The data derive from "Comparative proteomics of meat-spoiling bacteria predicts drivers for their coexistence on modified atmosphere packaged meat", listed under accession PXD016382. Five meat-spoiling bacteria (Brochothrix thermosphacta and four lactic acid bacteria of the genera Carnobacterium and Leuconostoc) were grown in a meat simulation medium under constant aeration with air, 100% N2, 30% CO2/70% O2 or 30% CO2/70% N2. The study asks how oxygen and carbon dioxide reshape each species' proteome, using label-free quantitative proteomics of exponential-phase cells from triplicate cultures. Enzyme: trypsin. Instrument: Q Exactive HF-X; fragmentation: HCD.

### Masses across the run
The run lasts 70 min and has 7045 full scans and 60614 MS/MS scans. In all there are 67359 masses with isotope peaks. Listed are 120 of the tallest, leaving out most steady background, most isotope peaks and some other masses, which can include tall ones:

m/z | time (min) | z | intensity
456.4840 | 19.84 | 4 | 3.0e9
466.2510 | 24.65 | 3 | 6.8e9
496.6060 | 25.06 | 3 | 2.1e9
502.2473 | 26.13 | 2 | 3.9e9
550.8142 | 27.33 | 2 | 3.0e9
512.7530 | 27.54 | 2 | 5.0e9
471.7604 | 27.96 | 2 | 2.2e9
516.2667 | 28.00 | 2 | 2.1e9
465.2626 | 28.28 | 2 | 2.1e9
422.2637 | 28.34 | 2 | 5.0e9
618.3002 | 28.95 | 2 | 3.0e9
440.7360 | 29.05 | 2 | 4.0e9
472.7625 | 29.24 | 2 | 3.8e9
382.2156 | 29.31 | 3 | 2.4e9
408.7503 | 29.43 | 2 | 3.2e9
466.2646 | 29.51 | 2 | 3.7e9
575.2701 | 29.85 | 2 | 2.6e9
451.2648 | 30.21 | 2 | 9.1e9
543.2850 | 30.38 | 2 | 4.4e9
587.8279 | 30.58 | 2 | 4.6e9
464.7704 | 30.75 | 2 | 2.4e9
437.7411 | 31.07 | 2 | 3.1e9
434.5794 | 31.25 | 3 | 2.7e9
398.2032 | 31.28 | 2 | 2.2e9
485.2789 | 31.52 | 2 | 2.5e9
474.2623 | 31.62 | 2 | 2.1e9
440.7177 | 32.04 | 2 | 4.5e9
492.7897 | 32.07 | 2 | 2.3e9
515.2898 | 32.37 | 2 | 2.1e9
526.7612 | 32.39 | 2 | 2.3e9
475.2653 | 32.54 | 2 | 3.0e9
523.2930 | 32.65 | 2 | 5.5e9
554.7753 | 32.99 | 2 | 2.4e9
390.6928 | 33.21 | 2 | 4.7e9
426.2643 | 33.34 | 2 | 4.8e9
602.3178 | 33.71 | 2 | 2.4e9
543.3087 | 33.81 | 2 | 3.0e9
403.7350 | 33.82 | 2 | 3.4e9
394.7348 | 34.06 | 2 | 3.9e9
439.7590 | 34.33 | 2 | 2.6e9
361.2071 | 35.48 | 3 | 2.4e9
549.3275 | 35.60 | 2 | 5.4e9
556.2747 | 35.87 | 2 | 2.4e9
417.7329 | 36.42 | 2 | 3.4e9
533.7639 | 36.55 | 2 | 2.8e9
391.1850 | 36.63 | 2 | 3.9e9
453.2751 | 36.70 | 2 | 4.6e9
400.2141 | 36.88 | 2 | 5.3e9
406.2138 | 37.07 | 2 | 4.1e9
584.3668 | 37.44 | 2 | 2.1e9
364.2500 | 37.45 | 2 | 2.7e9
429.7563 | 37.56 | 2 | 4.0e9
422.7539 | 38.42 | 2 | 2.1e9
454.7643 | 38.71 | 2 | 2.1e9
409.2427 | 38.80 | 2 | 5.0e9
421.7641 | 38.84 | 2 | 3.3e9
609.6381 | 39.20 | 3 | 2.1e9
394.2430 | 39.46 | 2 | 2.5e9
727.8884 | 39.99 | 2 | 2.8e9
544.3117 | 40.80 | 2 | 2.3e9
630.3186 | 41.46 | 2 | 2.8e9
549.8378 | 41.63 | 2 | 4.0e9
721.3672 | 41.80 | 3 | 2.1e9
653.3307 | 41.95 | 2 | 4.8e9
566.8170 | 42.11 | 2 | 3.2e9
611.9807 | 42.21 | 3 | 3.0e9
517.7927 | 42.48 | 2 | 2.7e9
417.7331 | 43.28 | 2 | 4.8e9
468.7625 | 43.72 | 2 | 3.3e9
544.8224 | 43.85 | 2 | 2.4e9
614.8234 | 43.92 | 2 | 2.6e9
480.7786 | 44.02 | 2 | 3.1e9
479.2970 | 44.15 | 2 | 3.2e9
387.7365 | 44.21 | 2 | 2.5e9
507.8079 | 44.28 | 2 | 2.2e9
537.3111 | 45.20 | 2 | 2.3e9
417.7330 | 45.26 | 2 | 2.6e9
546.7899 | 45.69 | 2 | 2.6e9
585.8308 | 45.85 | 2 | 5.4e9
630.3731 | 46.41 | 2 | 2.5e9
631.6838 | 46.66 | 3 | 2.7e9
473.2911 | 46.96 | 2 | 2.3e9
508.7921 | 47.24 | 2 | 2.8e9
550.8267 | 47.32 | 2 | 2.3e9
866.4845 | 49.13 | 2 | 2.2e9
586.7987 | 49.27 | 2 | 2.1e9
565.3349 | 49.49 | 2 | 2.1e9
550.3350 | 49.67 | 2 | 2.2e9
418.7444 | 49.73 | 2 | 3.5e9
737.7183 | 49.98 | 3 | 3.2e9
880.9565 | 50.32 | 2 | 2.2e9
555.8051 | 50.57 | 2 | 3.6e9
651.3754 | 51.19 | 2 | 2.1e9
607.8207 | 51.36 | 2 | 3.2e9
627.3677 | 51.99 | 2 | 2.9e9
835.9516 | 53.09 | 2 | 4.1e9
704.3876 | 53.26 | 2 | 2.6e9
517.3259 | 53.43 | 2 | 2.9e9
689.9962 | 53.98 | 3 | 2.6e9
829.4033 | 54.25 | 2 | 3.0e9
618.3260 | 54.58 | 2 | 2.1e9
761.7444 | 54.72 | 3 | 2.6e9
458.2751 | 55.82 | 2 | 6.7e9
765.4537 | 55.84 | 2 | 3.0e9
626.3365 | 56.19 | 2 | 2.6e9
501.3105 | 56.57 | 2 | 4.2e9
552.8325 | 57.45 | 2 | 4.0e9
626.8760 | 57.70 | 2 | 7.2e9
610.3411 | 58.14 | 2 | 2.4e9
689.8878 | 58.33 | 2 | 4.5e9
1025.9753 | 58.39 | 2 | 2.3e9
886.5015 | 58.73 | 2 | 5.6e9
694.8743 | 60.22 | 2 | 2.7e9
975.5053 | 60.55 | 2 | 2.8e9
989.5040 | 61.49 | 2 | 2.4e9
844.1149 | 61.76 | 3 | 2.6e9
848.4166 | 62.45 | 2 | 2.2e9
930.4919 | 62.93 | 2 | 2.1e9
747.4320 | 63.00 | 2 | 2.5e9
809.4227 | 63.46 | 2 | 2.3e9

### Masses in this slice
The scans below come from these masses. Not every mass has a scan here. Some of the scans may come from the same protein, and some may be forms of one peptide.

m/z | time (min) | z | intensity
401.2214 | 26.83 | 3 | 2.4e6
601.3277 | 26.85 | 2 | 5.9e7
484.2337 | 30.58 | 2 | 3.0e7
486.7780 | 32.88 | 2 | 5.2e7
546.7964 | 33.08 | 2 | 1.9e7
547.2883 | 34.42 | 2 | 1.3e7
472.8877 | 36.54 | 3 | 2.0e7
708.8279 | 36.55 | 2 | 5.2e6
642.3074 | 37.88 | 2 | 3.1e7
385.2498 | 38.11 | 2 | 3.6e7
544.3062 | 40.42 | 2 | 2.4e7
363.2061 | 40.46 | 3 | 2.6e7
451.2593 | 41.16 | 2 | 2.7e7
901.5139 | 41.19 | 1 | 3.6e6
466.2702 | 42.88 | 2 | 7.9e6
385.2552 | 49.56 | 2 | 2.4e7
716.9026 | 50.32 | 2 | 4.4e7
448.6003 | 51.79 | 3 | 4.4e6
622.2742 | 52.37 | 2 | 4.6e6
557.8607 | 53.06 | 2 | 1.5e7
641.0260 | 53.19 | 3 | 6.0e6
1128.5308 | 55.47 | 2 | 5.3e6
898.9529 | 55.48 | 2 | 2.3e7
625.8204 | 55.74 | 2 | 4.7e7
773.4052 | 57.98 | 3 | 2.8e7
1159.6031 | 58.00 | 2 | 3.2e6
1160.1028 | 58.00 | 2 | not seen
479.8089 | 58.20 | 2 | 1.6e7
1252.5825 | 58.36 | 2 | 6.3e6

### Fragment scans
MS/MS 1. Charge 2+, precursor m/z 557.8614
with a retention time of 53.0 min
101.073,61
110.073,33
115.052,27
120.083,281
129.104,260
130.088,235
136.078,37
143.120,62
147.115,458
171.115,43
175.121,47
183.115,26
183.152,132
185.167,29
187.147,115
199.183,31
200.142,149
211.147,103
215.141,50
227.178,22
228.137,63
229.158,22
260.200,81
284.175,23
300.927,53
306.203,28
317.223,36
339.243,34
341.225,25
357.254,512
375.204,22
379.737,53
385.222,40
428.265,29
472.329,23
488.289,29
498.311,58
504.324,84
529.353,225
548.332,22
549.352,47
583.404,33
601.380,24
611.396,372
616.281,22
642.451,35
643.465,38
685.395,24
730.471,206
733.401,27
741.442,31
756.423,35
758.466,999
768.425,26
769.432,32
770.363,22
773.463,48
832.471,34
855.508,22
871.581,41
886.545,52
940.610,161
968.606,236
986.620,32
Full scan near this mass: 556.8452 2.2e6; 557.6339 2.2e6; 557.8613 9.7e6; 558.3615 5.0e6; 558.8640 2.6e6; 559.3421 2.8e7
Call: RVELLFPLK, confident, 99%
From: Polyphosphate kinase (ppk, A0A9Q3SWY4)
Fragment ions: y1 +K at 147.115, y2 +L at 260.200, y3 +P at 357.254, y4 +F at 504.324, b3 +RVE at 385.222, b4 +L at 498.311, b5 +L at 611.396, b5++ at 306.203, b6 +F at 758.466, b6++ at 379.737, b7++ +P at 428.265, b8 +L at 968.606, y1-H2O at 129.104, y1-NH3 at 130.088, y3-H2O at 339.243, b6-NH3 at 741.442, a5 at 583.404, a6 at 730.471, a8 at 940.610, precursor-NH3++ at 549.352, internal PL-CO at 183.152, internal LL-CO at 199.183, internal PL at 211.147, internal LL at 227.178, immonium F at 120.083

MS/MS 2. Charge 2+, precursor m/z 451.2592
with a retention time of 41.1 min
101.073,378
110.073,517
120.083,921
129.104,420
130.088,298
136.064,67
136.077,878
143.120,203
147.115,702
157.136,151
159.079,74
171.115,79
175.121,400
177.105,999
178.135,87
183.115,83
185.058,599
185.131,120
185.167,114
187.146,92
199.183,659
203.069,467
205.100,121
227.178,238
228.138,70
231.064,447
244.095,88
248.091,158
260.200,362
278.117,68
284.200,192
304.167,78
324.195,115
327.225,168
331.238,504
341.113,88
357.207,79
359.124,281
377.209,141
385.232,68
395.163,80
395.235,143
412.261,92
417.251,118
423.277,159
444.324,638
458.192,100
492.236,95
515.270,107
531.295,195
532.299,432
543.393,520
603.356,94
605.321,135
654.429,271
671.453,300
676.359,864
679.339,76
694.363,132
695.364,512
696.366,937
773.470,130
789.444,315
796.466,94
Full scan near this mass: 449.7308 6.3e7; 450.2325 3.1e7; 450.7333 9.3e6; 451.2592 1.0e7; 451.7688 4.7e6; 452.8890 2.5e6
Call: DDQVLAIK, confident, 99%
From: Polyphosphate kinase (ppk, A0A9Q3SWY4)
Fragment ions: y1 +K at 147.115, y2 +I at 260.200, y3 +A at 331.238, y4 +L at 444.324, y5 +V at 543.393, y6 +Q at 671.453, b2 +DD at 231.064, b3 +Q at 359.124, b4 +V at 458.192, y1-H2O at 129.104, y1-NH3 at 130.088, y6-NH3 at 654.429, y7-NH3++ at 385.232, b3-H2O at 341.113, a2 at 203.069, internal VLA at 284.200, internal QVLA at 412.261, immonium Q at 101.073
Probable co-eluting peptide: ILALDTEK, 2+, precursor 451.77. Ions: b2 at 227.178, y3 at 377.209, y4 at 492.236, y5 at 605.321, y6 at 676.359, y7 at 789.444

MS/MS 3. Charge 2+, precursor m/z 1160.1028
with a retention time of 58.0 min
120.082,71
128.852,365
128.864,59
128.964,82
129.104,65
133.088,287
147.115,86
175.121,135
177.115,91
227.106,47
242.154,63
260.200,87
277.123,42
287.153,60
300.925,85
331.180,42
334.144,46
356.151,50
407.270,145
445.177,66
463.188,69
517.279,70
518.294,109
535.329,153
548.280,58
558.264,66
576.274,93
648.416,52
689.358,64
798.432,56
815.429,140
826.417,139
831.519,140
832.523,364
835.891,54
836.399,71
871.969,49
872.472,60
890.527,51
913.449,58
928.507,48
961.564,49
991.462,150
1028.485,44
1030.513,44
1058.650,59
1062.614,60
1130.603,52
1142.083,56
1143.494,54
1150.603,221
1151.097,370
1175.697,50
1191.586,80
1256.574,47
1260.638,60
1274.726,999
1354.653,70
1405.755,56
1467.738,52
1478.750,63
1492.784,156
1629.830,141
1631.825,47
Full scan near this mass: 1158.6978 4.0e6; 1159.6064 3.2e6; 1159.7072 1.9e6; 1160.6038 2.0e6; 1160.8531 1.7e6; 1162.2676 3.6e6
Call: EGFELLHSDDLTANQIQFLK via the M+1 peak, confident, 99%
From: Polyphosphate kinase (ppk, A0A9Q3SWY4)
Fragment ions: y1 +K at 147.115, y2 +L at 260.200, y3 +F at 407.270, y4 +Q at 535.329, y5 +I at 648.416, y7 +NQ at 890.527, y8 +A at 961.564, y9 +T at 1062.614, y10 +L at 1175.697, y12 +DD at 1405.755, y13 +S at 1492.784, y14 +H at 1629.830, y14++ at 815.429, y15++ +L at 871.969, y16++ +L at 928.507, b3 +EGF at 334.144, b4 +E at 463.188, b5 +L at 576.274, b6 +L at 689.358, b7 +H at 826.417, b8 +S at 913.449, b9 +D at 1028.485, b10 +D at 1143.494, b11 +L at 1256.574, b15++ at 835.891, y1-H2O at 129.104, y4-NH3 at 518.294, b4-H2O at 445.177, b5-H2O at 558.264, a5 at 548.280, precursor-H2O++ at 1150.603, precursor-NH3++ at 1151.097, immonium F at 120.082, b15++ M+1 at 836.399, y15++ M+1 at 872.472

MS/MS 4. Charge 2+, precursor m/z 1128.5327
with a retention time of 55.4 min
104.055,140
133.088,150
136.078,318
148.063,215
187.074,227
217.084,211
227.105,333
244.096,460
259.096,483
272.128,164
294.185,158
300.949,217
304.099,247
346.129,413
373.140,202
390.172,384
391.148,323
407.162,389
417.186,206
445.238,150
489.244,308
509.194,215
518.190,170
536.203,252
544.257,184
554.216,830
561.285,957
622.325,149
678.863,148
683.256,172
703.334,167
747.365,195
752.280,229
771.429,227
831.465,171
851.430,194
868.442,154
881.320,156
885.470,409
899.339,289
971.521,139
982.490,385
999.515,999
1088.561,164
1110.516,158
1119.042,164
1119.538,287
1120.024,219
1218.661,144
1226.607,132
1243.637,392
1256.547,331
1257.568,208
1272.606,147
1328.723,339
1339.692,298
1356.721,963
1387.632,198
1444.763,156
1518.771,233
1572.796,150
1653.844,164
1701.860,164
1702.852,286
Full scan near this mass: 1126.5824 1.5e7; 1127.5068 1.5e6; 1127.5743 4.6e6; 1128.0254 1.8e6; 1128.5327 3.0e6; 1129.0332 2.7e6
Call: QRFEPLNNPFISEEYGGEE via the M+1 peak, confident, 99%
From: Polyphosphate kinase (ppk, A0A9Q3SWY4)
Fragment ions: y1 +E at 148.063, y4 +GGE at 391.148, y5 +Y at 554.216, y6 +E at 683.256, y8 +SE at 899.339, y11 +PFI at 1256.547, b4 at 561.285, b6 +PL at 771.429, b7 +N at 885.470, b8 +N at 999.515, b10 +PF at 1243.637, b10++ at 622.325, b11 +I at 1356.721, b11++ at 678.863, b13 +SE at 1572.796, b14 +E at 1701.860, b14++ at 851.430, y2-H2O at 259.096, y4-H2O at 373.140, y5-H2O at 536.203, y8-H2O at 881.320, b4-NH3 at 544.257, b7-NH3 at 868.442, b8-NH3 at 982.490, b10-NH3 at 1226.607, b11-NH3 at 1339.692, a8 at 971.521, a11 at 1328.723, internal GE at 187.074, internal SE at 217.084, internal EP at 227.105, internal GGE at 244.096, internal SEE at 346.129, internal EYGG at 407.162, internal SEEY at 509.194, internal PFISEE at 703.334, immonium Y at 136.078, b14 M+1 at 1702.852

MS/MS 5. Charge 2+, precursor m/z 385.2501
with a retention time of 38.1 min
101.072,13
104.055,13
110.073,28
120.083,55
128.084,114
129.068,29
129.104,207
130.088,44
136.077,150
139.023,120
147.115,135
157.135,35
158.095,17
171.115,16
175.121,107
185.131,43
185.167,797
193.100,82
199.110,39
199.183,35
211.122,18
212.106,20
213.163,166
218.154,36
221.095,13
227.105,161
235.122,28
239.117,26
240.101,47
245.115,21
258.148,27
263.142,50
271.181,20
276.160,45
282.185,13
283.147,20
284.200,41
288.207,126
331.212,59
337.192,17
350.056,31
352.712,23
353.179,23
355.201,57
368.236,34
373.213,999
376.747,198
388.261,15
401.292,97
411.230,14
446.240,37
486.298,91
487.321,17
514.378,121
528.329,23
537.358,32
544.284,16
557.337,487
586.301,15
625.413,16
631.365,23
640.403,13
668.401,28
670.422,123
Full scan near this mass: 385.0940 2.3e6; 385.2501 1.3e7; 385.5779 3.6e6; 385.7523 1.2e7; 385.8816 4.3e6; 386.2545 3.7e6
Call: VIALPEK, confident, 99%
From: Polyphosphate kinase (ppk, A0A9Q3SWY4)
Fragment ions: y1 +K at 147.115, y2 +E at 276.160, y3 +P at 373.213, y4 +L at 486.298, y5 +A at 557.337, y6 +I at 670.422, b2 +VI at 213.163, b3 +A at 284.200, y1-H2O at 129.104, y1-NH3 at 130.088, y2-H2O at 258.148, y3-H2O at 355.201, a2 at 185.167, internal IA-CO at 157.135, internal IA at 185.131, internal PE-CO at 199.110, internal PE at 227.105, internal ALP at 282.185, internal ALPE at 411.230

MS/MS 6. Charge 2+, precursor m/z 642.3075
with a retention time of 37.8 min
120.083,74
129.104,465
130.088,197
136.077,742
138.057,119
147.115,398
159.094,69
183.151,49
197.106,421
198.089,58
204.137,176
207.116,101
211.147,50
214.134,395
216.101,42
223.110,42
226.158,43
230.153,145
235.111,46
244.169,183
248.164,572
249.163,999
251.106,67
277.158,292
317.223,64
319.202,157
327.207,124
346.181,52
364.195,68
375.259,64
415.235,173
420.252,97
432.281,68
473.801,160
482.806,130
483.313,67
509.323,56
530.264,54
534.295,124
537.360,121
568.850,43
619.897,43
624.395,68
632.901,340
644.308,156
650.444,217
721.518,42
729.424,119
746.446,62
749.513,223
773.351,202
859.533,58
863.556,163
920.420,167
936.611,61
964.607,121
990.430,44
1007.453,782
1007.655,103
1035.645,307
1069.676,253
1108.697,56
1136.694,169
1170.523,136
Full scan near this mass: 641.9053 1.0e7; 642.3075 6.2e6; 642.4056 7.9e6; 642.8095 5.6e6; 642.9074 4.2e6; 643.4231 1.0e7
Call: IYSFENDGNPK, confident, 99%
From: Polyphosphate kinase (ppk, A0A9Q3SWY4)
Fragment ions: y1 +K at 147.115, y2 +P at 244.169, y4 +GN at 415.235, y5 +D at 530.264, y6 +N at 644.308, y7 +E at 773.351, y8 +F at 920.420, y9 +S at 1007.453, y10 +Y at 1170.523, b2 +IY at 277.158, b3 +S at 364.195, y1-H2O at 129.104, y1-NH3 at 130.088, y2-H2O at 226.158, y9-NH3 at 990.430, b3-H2O at 346.181, a2 at 249.163, internal SF-CO at 207.116, internal YS-CO at 223.110, internal SF at 235.111, internal YS at 251.106, immonium F at 120.083, immonium Y at 136.077
Probable co-eluting peptide: GRPIIIVNTATK, 2+, precursor 641.90. Ions: b2 at 214.134, y2 at 248.164, y3 at 319.202, y4 at 420.252, y5 at 534.295, b5 at 537.360, b6 at 650.444, y7 at 746.446, b7 at 749.513, y8 at 859.533, b8 at 863.556, b9 at 964.607, b10 at 1035.645, y10 at 1069.676, b11 at 1136.694

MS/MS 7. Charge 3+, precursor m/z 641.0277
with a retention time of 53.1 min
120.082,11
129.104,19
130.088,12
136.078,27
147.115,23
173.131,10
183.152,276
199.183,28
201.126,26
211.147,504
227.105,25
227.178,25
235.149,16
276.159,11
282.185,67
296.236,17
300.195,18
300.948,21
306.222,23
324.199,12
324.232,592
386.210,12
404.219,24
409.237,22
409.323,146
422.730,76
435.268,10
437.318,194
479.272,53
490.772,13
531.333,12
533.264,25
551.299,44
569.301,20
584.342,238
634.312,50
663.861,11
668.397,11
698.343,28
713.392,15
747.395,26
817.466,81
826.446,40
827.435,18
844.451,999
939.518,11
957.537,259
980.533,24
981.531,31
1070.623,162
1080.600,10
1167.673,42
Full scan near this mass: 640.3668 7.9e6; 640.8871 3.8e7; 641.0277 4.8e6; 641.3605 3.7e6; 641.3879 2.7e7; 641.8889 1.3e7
Call: VGIPEVSETIEVHSIVGR, possible, 60%
From: Polyphosphate kinase (ppk, A0A9Q3SWY4), if the peptide is right
Fragment ions: y5 at 531.333, y12++ at 663.861, y13++ +V at 713.392, y15++ +PE at 826.446, a2 at 129.104

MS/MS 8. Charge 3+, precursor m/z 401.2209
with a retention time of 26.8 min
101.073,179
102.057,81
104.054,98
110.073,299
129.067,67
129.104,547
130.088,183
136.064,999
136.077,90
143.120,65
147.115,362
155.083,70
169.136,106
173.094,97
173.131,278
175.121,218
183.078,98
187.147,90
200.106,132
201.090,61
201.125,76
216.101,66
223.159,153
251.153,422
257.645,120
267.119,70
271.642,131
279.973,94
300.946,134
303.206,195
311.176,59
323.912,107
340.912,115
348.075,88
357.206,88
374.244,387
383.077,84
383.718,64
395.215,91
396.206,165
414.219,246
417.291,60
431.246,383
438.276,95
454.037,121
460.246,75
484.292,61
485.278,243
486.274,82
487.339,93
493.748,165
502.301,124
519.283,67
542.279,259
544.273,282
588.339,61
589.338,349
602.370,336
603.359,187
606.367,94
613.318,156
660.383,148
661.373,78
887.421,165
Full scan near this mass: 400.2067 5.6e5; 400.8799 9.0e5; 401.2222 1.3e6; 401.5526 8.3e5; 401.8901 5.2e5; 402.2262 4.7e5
Call: HLYQASQAGVK, confident, 99%
From: Polyphosphate kinase (ppk, A0A9Q3SWY4)
Fragment ions: y1 +K at 147.115, y3 +GV at 303.206, y4 +A at 374.244, y5 +Q at 502.301, y6 +S at 589.338, b2 +HL at 251.153, b3 +Y at 414.219, b4 +Q at 542.279, b4++ at 271.642, b5 +A at 613.318, y1-H2O at 129.104, y1-NH3 at 130.088, y5-NH3 at 485.278, b3-H2O at 396.206, a2 at 223.159, precursor-H2O+++ at 395.215, immonium Q at 101.073, immonium H at 110.073, immonium Y at 136.077

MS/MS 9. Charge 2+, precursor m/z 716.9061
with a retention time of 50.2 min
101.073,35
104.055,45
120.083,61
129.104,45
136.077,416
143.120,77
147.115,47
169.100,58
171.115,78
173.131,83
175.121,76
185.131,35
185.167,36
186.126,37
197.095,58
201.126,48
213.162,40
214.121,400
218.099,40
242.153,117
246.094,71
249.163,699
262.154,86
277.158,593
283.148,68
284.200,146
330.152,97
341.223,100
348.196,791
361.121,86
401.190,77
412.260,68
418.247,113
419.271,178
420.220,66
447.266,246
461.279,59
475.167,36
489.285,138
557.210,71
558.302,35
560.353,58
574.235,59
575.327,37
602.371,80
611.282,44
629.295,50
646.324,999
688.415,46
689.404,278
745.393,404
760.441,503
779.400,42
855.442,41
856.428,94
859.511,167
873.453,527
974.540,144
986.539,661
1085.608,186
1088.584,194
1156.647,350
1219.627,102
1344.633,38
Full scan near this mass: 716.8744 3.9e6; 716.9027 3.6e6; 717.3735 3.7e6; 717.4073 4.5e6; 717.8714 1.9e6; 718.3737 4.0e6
Call: YIAVLQVPETSGR, confident, 99%
From: Polyphosphate kinase (ppk, A0A9Q3SWY4)
Fragment ions: y1 +R at 175.121, y6 at 646.324, y7 +V at 745.393, y8 +Q at 873.453, y9 +L at 986.539, y10 +V at 1085.608, y11 +A at 1156.647, b2 +YI at 277.158, b3 +A at 348.196, b4 +V at 447.266, b5 +L at 560.353, b6 +Q at 688.415, y6-NH3 at 629.295, y8-H2O at 855.442, y8-NH3 at 856.428, a2 at 249.163, a4 at 419.271, internal AV-CO at 143.120, internal AV at 171.115, internal IA at 185.131, internal VL-CO at 185.167, internal VL at 213.162, internal LQ at 242.153, internal IAV at 284.200, internal VLQ at 341.223, internal AVLQ at 412.260, immonium Q at 101.073, immonium Y at 136.077

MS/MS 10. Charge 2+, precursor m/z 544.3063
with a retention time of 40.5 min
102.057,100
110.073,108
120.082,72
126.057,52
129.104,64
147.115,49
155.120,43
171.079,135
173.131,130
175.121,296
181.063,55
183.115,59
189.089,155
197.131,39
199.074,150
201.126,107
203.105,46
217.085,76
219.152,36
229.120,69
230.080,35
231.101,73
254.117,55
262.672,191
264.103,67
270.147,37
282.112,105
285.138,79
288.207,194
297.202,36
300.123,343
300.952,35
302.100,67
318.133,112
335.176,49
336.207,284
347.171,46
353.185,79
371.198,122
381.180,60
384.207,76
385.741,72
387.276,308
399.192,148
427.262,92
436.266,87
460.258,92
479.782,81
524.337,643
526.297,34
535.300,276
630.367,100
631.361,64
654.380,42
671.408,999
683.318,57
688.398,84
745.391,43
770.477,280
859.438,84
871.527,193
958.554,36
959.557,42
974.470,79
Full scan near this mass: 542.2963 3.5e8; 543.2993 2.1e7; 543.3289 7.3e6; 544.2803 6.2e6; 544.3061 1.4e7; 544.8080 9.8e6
Call: ESTVFHVIR, confident, 99%
From: Polyphosphate kinase (ppk, A0A9Q3SWY4)
Fragment ions: y1 +R at 175.121, y2 +I at 288.207, y3 +V at 387.276, y4 +H at 524.337, y4++ at 262.672, y5 +F at 671.408, y5++ at 336.207, y6 +V at 770.477, y6++ at 385.741, y7 +T at 871.527, y7++ at 436.266, y8 +S at 958.554, y8++ at 479.782, b2 +ES at 217.085, b3 +T at 318.133, y5-NH3 at 654.380, y7-H2O++ at 427.262, b2-H2O at 199.074, b3-H2O at 300.123, b4-H2O at 399.192, b6-H2O at 683.318, a1 at 102.057, a2 at 189.089, precursor-H2O++ at 535.300, internal TV-CO at 173.131, internal TV-H2O at 183.115, internal TV at 201.126, internal FH at 285.138, internal VFH at 384.207, immonium H at 110.073, immonium F at 120.082, y8 M+1 at 959.557

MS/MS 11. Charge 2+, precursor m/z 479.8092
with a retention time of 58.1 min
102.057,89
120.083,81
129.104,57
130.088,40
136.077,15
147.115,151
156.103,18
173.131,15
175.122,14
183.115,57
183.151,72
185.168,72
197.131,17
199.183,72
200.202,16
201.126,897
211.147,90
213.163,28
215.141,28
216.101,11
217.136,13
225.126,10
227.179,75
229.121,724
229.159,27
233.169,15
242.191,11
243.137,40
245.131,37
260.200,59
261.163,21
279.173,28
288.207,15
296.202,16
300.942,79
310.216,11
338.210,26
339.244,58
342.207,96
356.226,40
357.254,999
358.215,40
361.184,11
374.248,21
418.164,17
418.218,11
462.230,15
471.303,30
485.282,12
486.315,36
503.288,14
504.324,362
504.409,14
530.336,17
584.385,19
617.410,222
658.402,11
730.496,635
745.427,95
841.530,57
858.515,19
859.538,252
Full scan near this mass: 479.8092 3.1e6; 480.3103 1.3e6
Against scan 1, the neutral mass is about 156.10 Da lighter. The peaks in common include scan 1's y1, y2, y3 and y4. Shifted by that mass: that scan's b3 to 229.121 (b2 here), b4 to 342.207 (b3 here).
Call: VELLFPLK, confident, 99%
From: Polyphosphate kinase (ppk, A0A9Q3SWY4)
Fragment ions: y1 +K at 147.115, y2 +L at 260.200, y3 +P at 357.254, y4 +F at 504.324, y5 +L at 617.410, y6 +L at 730.496, y7 +E at 859.538, b2 +VE at 229.121, b3 +L at 342.207, y1-H2O at 129.104, y1-NH3 at 130.088, y2-H2O at 242.191, y3-H2O at 339.244, y4-H2O at 486.315, y7-H2O at 841.530, a2 at 201.126, internal PL-CO at 183.151, internal LL-CO at 199.183, internal PL at 211.147, internal EL-CO at 215.141, internal FP-CO at 217.136, internal EL-H2O at 225.126, internal LL at 227.179, internal LF-CO at 233.169, internal EL at 243.137, internal FP at 245.131, internal LF at 261.163, internal ELL-H2O at 338.210, internal ELL at 356.226, internal LFP at 358.215, internal LLF at 374.248, internal LLFP at 471.303, immonium E at 102.057, immonium F at 120.083

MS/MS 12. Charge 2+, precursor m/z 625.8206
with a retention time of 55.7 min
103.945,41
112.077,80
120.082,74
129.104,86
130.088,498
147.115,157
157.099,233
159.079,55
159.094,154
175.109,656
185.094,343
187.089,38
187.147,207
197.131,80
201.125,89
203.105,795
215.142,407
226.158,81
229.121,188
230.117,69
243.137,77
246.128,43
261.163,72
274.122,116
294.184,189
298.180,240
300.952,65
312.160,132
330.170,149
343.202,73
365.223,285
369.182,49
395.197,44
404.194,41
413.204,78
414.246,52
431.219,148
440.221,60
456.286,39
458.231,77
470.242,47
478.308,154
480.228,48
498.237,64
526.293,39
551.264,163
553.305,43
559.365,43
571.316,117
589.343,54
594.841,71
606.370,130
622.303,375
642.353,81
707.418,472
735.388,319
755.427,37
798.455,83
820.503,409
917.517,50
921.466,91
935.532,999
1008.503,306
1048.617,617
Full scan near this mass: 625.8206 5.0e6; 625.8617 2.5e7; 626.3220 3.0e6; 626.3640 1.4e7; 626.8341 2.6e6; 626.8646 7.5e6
Call: EISWLAFNDR, confident, 99%
From: Polyphosphate kinase (ppk, A0A9Q3SWY4)
Fragment ions: y3 +NDR at 404.194, y4 +F at 551.264, y5 +A at 622.303, y6 +L at 735.388, y7 +W at 921.466, y8 +S at 1008.503, b2 +EI at 243.137, b3 +S at 330.170, b3-H2O at 312.160, b4-H2O at 498.237, a2 at 215.142, immonium F at 120.082, immonium W at 159.094

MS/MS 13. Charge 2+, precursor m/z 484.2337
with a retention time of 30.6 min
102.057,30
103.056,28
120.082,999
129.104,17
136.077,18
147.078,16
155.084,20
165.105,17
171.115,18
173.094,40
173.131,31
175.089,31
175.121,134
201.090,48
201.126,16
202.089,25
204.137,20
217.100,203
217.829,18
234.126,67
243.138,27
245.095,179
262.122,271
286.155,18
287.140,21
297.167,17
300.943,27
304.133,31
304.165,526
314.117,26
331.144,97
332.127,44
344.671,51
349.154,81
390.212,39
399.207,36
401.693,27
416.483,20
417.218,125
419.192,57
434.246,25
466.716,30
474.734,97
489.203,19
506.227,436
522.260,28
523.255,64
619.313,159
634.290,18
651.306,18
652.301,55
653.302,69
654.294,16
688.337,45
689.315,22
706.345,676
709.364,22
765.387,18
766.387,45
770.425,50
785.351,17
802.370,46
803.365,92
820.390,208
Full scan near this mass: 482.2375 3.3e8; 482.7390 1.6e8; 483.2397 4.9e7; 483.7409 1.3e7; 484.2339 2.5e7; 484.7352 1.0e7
Call: FNSLSDER, confident, 99%
From: Polyphosphate kinase (ppk, A0A9Q3SWY4)
Fragment ions: y1 +R at 175.121, y2 +E at 304.165, y3 +D at 419.192, y4 +S at 506.227, y5 +L at 619.313, y6 +S at 706.345, y7 +N at 820.390, b2 +FN at 262.122, b3 +S at 349.154, y2-H2O at 286.155, y2-NH3 at 287.140, y4-NH3 at 489.203, y6-H2O at 688.337, y6-NH3 at 689.315, y6-H2O++ at 344.671, y7-NH3 at 803.365, y7-H2O++ at 401.693, b2-NH3 at 245.095, b3-H2O at 331.144, b3-NH3 at 332.127, a2 at 234.126, internal SL-CO at 173.131, internal SL at 201.126, immonium E at 102.057, immonium F at 120.082

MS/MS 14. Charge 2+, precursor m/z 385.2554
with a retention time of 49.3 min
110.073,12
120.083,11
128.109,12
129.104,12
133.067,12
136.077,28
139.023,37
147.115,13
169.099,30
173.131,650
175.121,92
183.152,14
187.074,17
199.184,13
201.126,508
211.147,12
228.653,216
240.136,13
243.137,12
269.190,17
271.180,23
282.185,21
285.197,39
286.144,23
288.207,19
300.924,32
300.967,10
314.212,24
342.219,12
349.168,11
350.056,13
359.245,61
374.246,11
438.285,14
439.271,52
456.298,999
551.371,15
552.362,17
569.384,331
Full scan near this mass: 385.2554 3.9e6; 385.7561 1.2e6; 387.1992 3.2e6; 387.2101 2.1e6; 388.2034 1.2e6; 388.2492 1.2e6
Call: SLLPALR, confident, 99%
From: Polyphosphate kinase (ppk, A0A9Q3SWY4)
Fragment ions: y1 +R at 175.121, y2 +L at 288.207, y3 +A at 359.245, y4 +P at 456.298, y4++ at 228.653, y5 +L at 569.384, y5++ at 285.197, b2 +SL at 201.126, b3 +L at 314.212, y2-NH3 at 271.180, y3-NH3 at 342.219, y4-H2O at 438.285, y4-NH3 at 439.271, y5-NH3 at 552.362, a2 at 173.131, internal PA at 169.099, internal LP-CO at 183.152, internal LP at 211.147, internal LPA at 282.185

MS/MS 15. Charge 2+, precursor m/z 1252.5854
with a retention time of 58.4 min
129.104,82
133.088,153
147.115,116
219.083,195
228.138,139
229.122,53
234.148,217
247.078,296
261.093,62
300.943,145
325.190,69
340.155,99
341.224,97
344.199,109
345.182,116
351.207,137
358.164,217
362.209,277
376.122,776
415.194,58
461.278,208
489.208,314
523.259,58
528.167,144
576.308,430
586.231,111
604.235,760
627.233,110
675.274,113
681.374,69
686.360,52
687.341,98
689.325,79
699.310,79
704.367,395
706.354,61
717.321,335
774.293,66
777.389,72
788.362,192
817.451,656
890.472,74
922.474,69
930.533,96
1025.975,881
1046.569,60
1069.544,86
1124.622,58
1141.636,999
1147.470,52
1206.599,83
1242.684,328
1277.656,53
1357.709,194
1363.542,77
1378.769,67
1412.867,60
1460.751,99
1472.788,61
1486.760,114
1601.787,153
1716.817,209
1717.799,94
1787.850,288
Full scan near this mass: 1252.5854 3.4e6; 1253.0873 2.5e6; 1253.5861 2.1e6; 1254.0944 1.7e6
Call: DMELDIADDEDTPNILQDVQSK, confident, 99%
From: Polyphosphate kinase (ppk, A0A9Q3SWY4)
Fragment ions: y1 +K at 147.115, y2 +S at 234.148, y3 +Q at 362.209, y4 +V at 461.278, y5 +D at 576.308, y6 +Q at 704.367, y7 +L at 817.451, y8 +I at 930.533, y10 +PN at 1141.636, y11 +T at 1242.684, y12 +D at 1357.709, y13 +E at 1486.760, y14 +D at 1601.787, y15 +D at 1716.817, y16 +A at 1787.850, b2 +DM at 247.078, b3 +E at 376.122, b4 +L at 489.208, b5 +D at 604.235, b6 +I at 717.321, b7 +A at 788.362, b10 +DDE at 1147.470, b12 +DT at 1363.542, y1-H2O at 129.104, y3-H2O at 344.199, y3-NH3 at 345.182, y6-H2O at 686.360, y6-NH3 at 687.341, b5-H2O at 586.231, b6-H2O at 699.310, a2 at 219.083, a6 at 689.325, internal NI at 228.138, internal LD at 229.122, internal ME at 261.093, internal PNI at 325.190, internal ELD-H2O at 340.155, internal NIL at 341.224, internal ELD at 358.164

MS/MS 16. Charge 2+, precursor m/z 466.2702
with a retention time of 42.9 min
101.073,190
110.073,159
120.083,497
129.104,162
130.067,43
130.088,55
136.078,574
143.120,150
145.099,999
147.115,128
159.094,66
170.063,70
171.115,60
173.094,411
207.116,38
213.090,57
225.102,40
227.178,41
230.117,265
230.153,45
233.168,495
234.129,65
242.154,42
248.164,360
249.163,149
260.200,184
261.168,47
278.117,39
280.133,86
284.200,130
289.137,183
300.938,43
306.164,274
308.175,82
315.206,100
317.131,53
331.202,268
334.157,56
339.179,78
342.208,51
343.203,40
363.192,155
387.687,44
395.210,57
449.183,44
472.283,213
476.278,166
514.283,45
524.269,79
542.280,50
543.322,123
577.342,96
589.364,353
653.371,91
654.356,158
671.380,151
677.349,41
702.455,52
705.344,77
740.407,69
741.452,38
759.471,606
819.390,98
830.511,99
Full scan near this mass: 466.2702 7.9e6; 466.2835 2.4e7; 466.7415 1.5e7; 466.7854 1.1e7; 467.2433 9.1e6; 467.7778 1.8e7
Call: FIQAPDLK, confident, 99%
From: Polyphosphate kinase (ppk, A0A9Q3SWY4)
Fragment ions: y1 +K at 147.115, y2 +L at 260.200, y4 +PD at 472.283, y5 +A at 543.322, y6 +Q at 671.380, y1-H2O at 129.104, y1-NH3 at 130.088, y6-H2O at 653.371, y6-NH3 at 654.356, a2 at 233.168, immonium Q at 101.073, immonium F at 120.083
Probable co-eluting peptide: TAGILLDTK, 2+, precursor 466.28. Ions: b2 at 173.094, b3 at 230.117, y2 at 248.164, b4 at 343.203, y3 at 363.192, y4 at 476.278, y5 at 589.364, y7 at 759.471, y8 at 830.511

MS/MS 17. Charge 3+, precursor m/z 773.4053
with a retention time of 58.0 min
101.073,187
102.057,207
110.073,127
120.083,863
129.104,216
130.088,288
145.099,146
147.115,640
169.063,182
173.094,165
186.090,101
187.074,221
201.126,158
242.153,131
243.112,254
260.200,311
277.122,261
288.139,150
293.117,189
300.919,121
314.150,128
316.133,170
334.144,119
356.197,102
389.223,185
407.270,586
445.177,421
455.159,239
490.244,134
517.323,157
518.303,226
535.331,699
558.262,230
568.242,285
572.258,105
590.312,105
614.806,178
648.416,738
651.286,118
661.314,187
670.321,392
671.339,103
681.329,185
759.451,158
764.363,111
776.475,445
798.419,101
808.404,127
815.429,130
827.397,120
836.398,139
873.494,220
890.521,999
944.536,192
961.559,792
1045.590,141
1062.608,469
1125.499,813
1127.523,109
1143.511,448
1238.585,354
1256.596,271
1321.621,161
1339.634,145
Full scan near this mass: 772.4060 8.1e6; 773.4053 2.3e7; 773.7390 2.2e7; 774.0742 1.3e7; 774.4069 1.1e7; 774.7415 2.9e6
Call: EGFELLHSDDLTANQIQFLK, confident, 99%
From: Polyphosphate kinase (ppk, A0A9Q3SWY4)
Fragment ions: y1 +K at 147.115, y2 +L at 260.200, y3 +F at 407.270, y4 +Q at 535.331, y5 +I at 648.416, y6 +Q at 776.475, y7 +N at 890.521, y8 +A at 961.559, y9 +T at 1062.608, y14++ at 815.429, b2 +EG at 187.074, b3 +F at 334.144, b10 at 1143.511, b10++ at 572.258, b11 +L at 1256.596, y1-H2O at 129.104, y1-NH3 at 130.088, y4-H2O at 517.323, y4-NH3 at 518.303, y6-NH3 at 759.451, y7-NH3 at 873.494, y8-NH3 at 944.536, y9-NH3 at 1045.590, b2-H2O at 169.063, b3-H2O at 316.133, b4-H2O at 445.177, b5-H2O at 558.262, b7-H2O at 808.404, b10-H2O at 1125.499, b11-H2O at 1238.585, b12-H2O at 1339.634, b12-H2O++ at 670.321, a1 at 102.057, internal TA-CO at 145.099, internal TA at 173.094, internal AN at 186.090, internal QI at 242.153, internal NQ at 243.112, internal FE at 277.122, internal ANQ at 314.150, internal NQI at 356.197, internal IQF at 389.223, internal HSDD at 455.159, immonium Q at 101.073, immonium H at 110.073, immonium F at 120.083

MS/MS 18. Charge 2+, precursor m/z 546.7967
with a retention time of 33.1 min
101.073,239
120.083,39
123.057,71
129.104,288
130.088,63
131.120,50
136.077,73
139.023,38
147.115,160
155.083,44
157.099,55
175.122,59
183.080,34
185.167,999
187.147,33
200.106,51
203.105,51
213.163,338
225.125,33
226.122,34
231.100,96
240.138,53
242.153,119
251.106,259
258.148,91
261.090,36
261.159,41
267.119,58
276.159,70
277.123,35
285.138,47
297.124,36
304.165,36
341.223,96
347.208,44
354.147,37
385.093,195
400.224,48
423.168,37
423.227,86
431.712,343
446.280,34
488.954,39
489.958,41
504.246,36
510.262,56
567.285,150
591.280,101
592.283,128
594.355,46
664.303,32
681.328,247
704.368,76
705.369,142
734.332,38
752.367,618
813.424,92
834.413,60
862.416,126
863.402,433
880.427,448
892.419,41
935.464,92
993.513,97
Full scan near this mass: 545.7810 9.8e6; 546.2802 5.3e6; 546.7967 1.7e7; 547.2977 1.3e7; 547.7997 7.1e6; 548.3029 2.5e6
Call: VLQANGSFEK, confident, 99%
From: Polyphosphate kinase (ppk, A0A9Q3SWY4)
Fragment ions: y1 +K at 147.115, y2 +E at 276.159, y3 +F at 423.227, y4 +S at 510.262, y5 +G at 567.285, y6 +N at 681.328, y7 +A at 752.367, y8 +Q at 880.427, y9 +L at 993.513, b2 +VL at 213.163, b3 +Q at 341.223, y1-H2O at 129.104, y1-NH3 at 130.088, y2-H2O at 258.148, y6-NH3 at 664.303, y8-H2O at 862.416, y8-NH3 at 863.402, y8-H2O++ at 431.712, a2 at 185.167, internal QA at 200.106, internal LQ at 242.153, internal FE at 277.123, immonium Q at 101.073, immonium F at 120.083

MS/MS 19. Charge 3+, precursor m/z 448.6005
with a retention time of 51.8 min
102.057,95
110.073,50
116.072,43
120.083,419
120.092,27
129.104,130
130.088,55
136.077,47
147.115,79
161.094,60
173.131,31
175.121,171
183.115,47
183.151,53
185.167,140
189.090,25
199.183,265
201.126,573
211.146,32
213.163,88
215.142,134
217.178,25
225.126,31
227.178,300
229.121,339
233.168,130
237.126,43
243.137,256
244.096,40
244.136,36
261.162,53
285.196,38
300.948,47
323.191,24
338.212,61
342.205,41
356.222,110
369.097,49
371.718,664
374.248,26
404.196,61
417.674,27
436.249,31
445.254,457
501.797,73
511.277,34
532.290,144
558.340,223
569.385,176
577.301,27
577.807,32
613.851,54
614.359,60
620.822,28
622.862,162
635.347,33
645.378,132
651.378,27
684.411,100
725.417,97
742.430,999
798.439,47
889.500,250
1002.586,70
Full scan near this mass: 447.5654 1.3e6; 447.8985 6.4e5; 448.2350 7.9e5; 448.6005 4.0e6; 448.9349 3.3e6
Against scan 11, the neutral mass is about 385.18 Da heavier. Shared peaks include that scan's b2 and b3. Shifted by that mass: scan 11's y1 to 532.290 (y4 here), y2 to 645.378 (y5 here), y3 to 742.430 (y6 here), y4 to 889.500 (y7 here), y5 to 1002.586 (y8 here).
Call: VELLFPLKNDR, confident, 99%
From: Polyphosphate kinase (ppk, A0A9Q3SWY4)
Fragment ions: y1 +R at 175.121, y3 +ND at 404.196, y4 +K at 532.290, y5 +L at 645.378, y5++ at 323.191, y6 +P at 742.430, y6++ at 371.718, y7 +F at 889.500, y7++ at 445.254, y8 +L at 1002.586, y8++ at 501.797, y9++ +L at 558.340, y10++ +E at 622.862, b2 +VE at 229.121, b3 +L at 342.205, y7-H2O++ at 436.249, y10-H2O++ at 613.851, a2 at 201.126, internal PL-CO at 183.151, internal LL-CO at 199.183, internal PL at 211.146, internal EL-CO at 215.142, internal EL-H2O at 225.126, internal LL at 227.178, internal LF-CO at 233.168, internal EL at 243.137, internal LF at 261.162, internal ELL-H2O at 338.212, internal ELL at 356.222, internal LLF at 374.248, immonium E at 102.057, immonium F at 120.083

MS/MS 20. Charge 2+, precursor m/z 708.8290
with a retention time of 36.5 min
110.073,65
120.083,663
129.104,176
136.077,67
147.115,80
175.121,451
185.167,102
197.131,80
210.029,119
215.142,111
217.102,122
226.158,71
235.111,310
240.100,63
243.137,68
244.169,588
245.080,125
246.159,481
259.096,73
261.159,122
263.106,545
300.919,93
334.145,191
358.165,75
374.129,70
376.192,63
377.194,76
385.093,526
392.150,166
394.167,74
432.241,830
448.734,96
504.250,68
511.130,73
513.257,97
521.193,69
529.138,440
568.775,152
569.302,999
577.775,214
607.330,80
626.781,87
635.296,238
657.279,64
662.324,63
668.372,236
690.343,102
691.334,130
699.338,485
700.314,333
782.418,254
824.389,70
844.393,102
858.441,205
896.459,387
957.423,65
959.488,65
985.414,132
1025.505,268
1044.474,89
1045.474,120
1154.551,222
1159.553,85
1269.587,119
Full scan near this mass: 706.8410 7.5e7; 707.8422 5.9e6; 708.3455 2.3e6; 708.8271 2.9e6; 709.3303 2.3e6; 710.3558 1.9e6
Call: FDEENNVHWAR, confident, 99%
From: Polyphosphate kinase (ppk, A0A9Q3SWY4)
Fragment ions: y1 +R at 175.121, y2 +A at 246.159, y3 +W at 432.241, y4 +H at 569.302, y5 +V at 668.372, y6 +N at 782.418, y7 +N at 896.459, y7++ at 448.734, y8 +E at 1025.505, y8++ at 513.257, y9 +E at 1154.551, y9++ at 577.775, y10 +D at 1269.587, y10++ at 635.296, b2 +FD at 263.106, b3 +E at 392.150, b4 +E at 521.193, b8 at 985.414, y8-H2O++ at 504.250, y9-H2O++ at 568.775, y10-NH3++ at 626.781, a2 at 235.111, a8 at 957.423, precursor-NH3++ at 700.314, internal DE at 245.080, internal EE at 259.096, immonium H at 110.073, immonium F at 120.083

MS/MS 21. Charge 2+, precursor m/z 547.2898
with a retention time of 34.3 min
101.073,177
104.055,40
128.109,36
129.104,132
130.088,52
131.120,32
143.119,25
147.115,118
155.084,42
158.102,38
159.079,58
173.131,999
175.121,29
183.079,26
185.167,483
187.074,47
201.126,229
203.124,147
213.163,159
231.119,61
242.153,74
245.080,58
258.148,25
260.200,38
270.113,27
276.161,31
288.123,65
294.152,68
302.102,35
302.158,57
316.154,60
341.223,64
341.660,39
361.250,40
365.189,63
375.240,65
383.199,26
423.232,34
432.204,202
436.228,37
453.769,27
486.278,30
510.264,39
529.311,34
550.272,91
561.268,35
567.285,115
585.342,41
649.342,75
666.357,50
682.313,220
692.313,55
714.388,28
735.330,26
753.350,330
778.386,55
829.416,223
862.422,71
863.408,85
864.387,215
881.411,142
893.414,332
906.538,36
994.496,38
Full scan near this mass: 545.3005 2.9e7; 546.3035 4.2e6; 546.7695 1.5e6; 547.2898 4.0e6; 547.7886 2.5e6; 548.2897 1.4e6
Relative to scan 18, the neutral mass is about 0.99 Da heavier. Recurring here: scan 18's b2, b3, y1, y2, y3, y4 and y5. Shifted by that mass: that scan's y6 to 682.313, y7 to 753.350, y8 to 881.411, y9 to 994.496.
Call: VLQAN[+0.9840]GSFEK, confident, 99%
From: Polyphosphate kinase (ppk, A0A9Q3SWY4)
Fragment ions: y1 +K at 147.115, y2 +E at 276.161, y3 +F at 423.232, y4 +S at 510.264, y5 +G at 567.285, y6 +N[+0.9840] at 682.313, y6++ at 341.660, y7 +A at 753.350, y8 +Q at 881.411, y9 +L at 994.496, b2 +VL at 213.163, b3 +Q at 341.223, y1-H2O at 129.104, y1-NH3 at 130.088, y2-H2O at 258.148, y8-H2O at 863.408, y8-NH3 at 864.387, y8-H2O++ at 432.204, a2 at 185.167, immonium Q at 101.073

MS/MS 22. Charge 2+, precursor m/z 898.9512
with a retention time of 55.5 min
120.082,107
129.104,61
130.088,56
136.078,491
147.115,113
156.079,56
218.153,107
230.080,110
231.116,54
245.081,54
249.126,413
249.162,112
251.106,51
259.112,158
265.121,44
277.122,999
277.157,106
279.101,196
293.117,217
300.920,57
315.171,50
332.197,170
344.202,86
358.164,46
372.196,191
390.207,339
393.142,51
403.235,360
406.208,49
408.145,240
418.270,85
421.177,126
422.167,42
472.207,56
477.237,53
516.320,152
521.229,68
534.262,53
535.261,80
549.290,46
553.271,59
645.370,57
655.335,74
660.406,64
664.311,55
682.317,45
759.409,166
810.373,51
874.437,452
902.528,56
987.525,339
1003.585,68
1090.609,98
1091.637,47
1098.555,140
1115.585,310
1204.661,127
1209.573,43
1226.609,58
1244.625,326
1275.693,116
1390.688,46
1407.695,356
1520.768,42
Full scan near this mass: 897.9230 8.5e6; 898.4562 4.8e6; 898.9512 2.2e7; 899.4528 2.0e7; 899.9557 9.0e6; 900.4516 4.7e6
Call: EFIYEQIDNEIANAK, confident, 99%
From: Polyphosphate kinase (ppk, A0A9Q3SWY4)
Fragment ions: y1 +K at 147.115, y2 +A at 218.153, y3 +N at 332.197, y4 +A at 403.235, y5 +I at 516.320, y6 +E at 645.370, y7 +N at 759.409, y8 +D at 874.437, y9 +I at 987.525, y10 +Q at 1115.585, y11 +E at 1244.625, y12 +Y at 1407.695, y13 +I at 1520.768, b2 +EF at 277.122, b3 +I at 390.207, b4 +Y at 553.271, b5 +E at 682.317, b6 +Q at 810.373, y1-H2O at 129.104, y1-NH3 at 130.088, y3-NH3 at 315.171, y10-NH3 at 1098.555, y10-H2O++ at 549.290, y11-H2O at 1226.609, b2-H2O at 259.112, b3-H2O at 372.196, b4-H2O at 535.261, b5-H2O at 664.311, a2 at 249.126, internal DN at 230.080, internal IY-CO at 249.162, internal YE-CO at 265.121, internal IY at 277.157, internal YE at 293.117, internal YEQ at 421.177, internal IDNE at 472.207, internal IYEQ at 534.262, immonium F at 120.082, immonium Y at 136.078

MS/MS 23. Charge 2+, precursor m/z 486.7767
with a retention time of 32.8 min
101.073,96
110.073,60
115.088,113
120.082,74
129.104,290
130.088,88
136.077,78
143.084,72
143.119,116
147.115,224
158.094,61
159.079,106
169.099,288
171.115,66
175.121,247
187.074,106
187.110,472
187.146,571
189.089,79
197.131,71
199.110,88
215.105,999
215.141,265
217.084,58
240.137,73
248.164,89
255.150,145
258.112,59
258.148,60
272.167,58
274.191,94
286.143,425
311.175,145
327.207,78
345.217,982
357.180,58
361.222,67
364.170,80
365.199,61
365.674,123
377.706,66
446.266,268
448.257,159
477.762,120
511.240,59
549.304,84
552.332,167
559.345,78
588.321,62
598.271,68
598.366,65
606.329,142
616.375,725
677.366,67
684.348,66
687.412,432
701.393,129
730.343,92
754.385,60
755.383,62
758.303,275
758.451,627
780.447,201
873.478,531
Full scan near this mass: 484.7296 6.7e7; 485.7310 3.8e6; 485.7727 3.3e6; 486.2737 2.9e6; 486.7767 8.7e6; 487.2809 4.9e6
Call: VDAAGLTPTK, confident, 99%
From: Polyphosphate kinase (ppk, A0A9Q3SWY4)
Fragment ions: y1 +K at 147.115, y2 +T at 248.164, y3 +P at 345.217, y4 +T at 446.266, y6 +GL at 616.375, y7 +A at 687.412, y8 +A at 758.451, y9 +D at 873.478, b2 +VD at 215.105, b3 +A at 286.143, b4 +A at 357.180, y1-H2O at 129.104, y1-NH3 at 130.088, y3-H2O at 327.207, y6-H2O at 598.366, a2 at 187.110, a3 at 258.148, internal AA-CO at 115.088, internal AA at 143.084, internal GL-CO at 143.119, internal DA-CO at 159.079, internal GL at 171.115, internal DA at 187.074, internal LT-CO at 187.146, internal LT-H2O at 197.131, internal TP at 199.110, internal LT at 215.141, internal DAA at 258.112

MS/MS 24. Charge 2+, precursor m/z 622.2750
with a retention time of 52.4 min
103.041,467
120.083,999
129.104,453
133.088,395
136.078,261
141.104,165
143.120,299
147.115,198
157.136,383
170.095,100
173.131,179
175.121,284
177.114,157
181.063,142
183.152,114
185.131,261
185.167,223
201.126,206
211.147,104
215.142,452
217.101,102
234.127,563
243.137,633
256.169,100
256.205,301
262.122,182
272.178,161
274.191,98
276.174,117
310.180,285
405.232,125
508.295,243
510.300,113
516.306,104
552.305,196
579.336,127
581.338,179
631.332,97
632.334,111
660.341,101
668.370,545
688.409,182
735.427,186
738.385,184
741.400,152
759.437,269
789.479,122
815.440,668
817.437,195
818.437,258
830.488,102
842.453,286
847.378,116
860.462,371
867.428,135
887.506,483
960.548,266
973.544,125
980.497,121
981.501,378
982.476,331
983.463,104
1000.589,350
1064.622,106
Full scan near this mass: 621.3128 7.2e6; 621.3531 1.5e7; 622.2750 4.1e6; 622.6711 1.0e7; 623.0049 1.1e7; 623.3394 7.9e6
Call: NM[+15.9949]DEWFMVR, probable, 90%
From: Polyphosphate kinase (ppk, A0A9Q3SWY4)
Fragment ions: y1 +R at 175.121, y2 +V at 274.191, y3 +M at 405.232, y4 +F at 552.305, y5 +W at 738.385, y6 +E at 867.428, immonium F at 120.083
Probable co-eluting peptide: IEIGAASLELAR, 2+, precursor 621.87. Ions: b2 at 243.137, y6 at 688.409, y8 at 830.488, y9 at 887.506, y10 at 1000.589

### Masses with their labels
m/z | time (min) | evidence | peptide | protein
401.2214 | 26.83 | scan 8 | HLYQASQAGVK | ppk
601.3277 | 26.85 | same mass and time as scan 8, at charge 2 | HLYQASQAGVK | ppk
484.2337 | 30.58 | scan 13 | FNSLSDER | ppk
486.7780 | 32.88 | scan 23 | VDAAGLTPTK | ppk
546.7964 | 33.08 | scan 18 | VLQANGSFEK | ppk
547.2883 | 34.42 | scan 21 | VLQAN[+0.9840]GSFEK | ppk
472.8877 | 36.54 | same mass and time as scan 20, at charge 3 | FDEENNVHWAR | ppk
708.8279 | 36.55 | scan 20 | FDEENNVHWAR | ppk
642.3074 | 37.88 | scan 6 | IYSFENDGNPK | ppk
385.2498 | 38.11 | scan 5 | VIALPEK | ppk
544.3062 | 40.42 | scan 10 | ESTVFHVIR | ppk
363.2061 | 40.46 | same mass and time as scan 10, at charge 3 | ESTVFHVIR | ppk
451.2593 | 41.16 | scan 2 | DDQVLAIK | ppk
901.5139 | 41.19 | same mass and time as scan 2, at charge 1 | DDQVLAIK | ppk
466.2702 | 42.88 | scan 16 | FIQAPDLK | ppk
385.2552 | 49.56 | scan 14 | SLLPALR | ppk
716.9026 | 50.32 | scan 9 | YIAVLQVPETSGR | ppk
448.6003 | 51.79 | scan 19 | VELLFPLKNDR | ppk
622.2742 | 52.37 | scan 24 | NM[+15.9949]DEWFMVR | ppk
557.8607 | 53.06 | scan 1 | RVELLFPLK | ppk
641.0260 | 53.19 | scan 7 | VGIPEVSETIEVHSIVGR (uncertain) | ppk, if the peptide is right
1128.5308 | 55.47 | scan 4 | QRFEPLNNPFISEEYGGEE via the M+1 peak | ppk
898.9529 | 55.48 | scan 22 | EFIYEQIDNEIANAK | ppk
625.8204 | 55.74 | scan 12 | EISWLAFNDR | ppk
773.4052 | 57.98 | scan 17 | EGFELLHSDDLTANQIQFLK | ppk
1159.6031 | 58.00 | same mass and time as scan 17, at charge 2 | EGFELLHSDDLTANQIQFLK | ppk
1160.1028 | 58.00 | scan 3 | EGFELLHSDDLTANQIQFLK via the M+1 peak | ppk
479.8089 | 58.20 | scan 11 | VELLFPLK | ppk
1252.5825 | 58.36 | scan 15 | DMELDIADDEDTPNILQDVQSK | ppk

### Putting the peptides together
- Scans 1, 2, 3, 4, 5, 6, 8, 9, 10, 11, 12, 13, 14, 15, 16, 17, 18, 19, 20, 21, 22, 23 and 24: 21 peptides of Polyphosphate kinase (ppk, A0A9Q3SWY4). These scans cover residues 14-23, 48-56, 71-80, 103-109, 111-130, 176-195, 220-250, 305-312, 360-367, 403-413, 509-523, 534-541, 545-555, 592-602, 618-629, 650-659 and 696-714 of its 714 residues. Scan 7 may belong here too.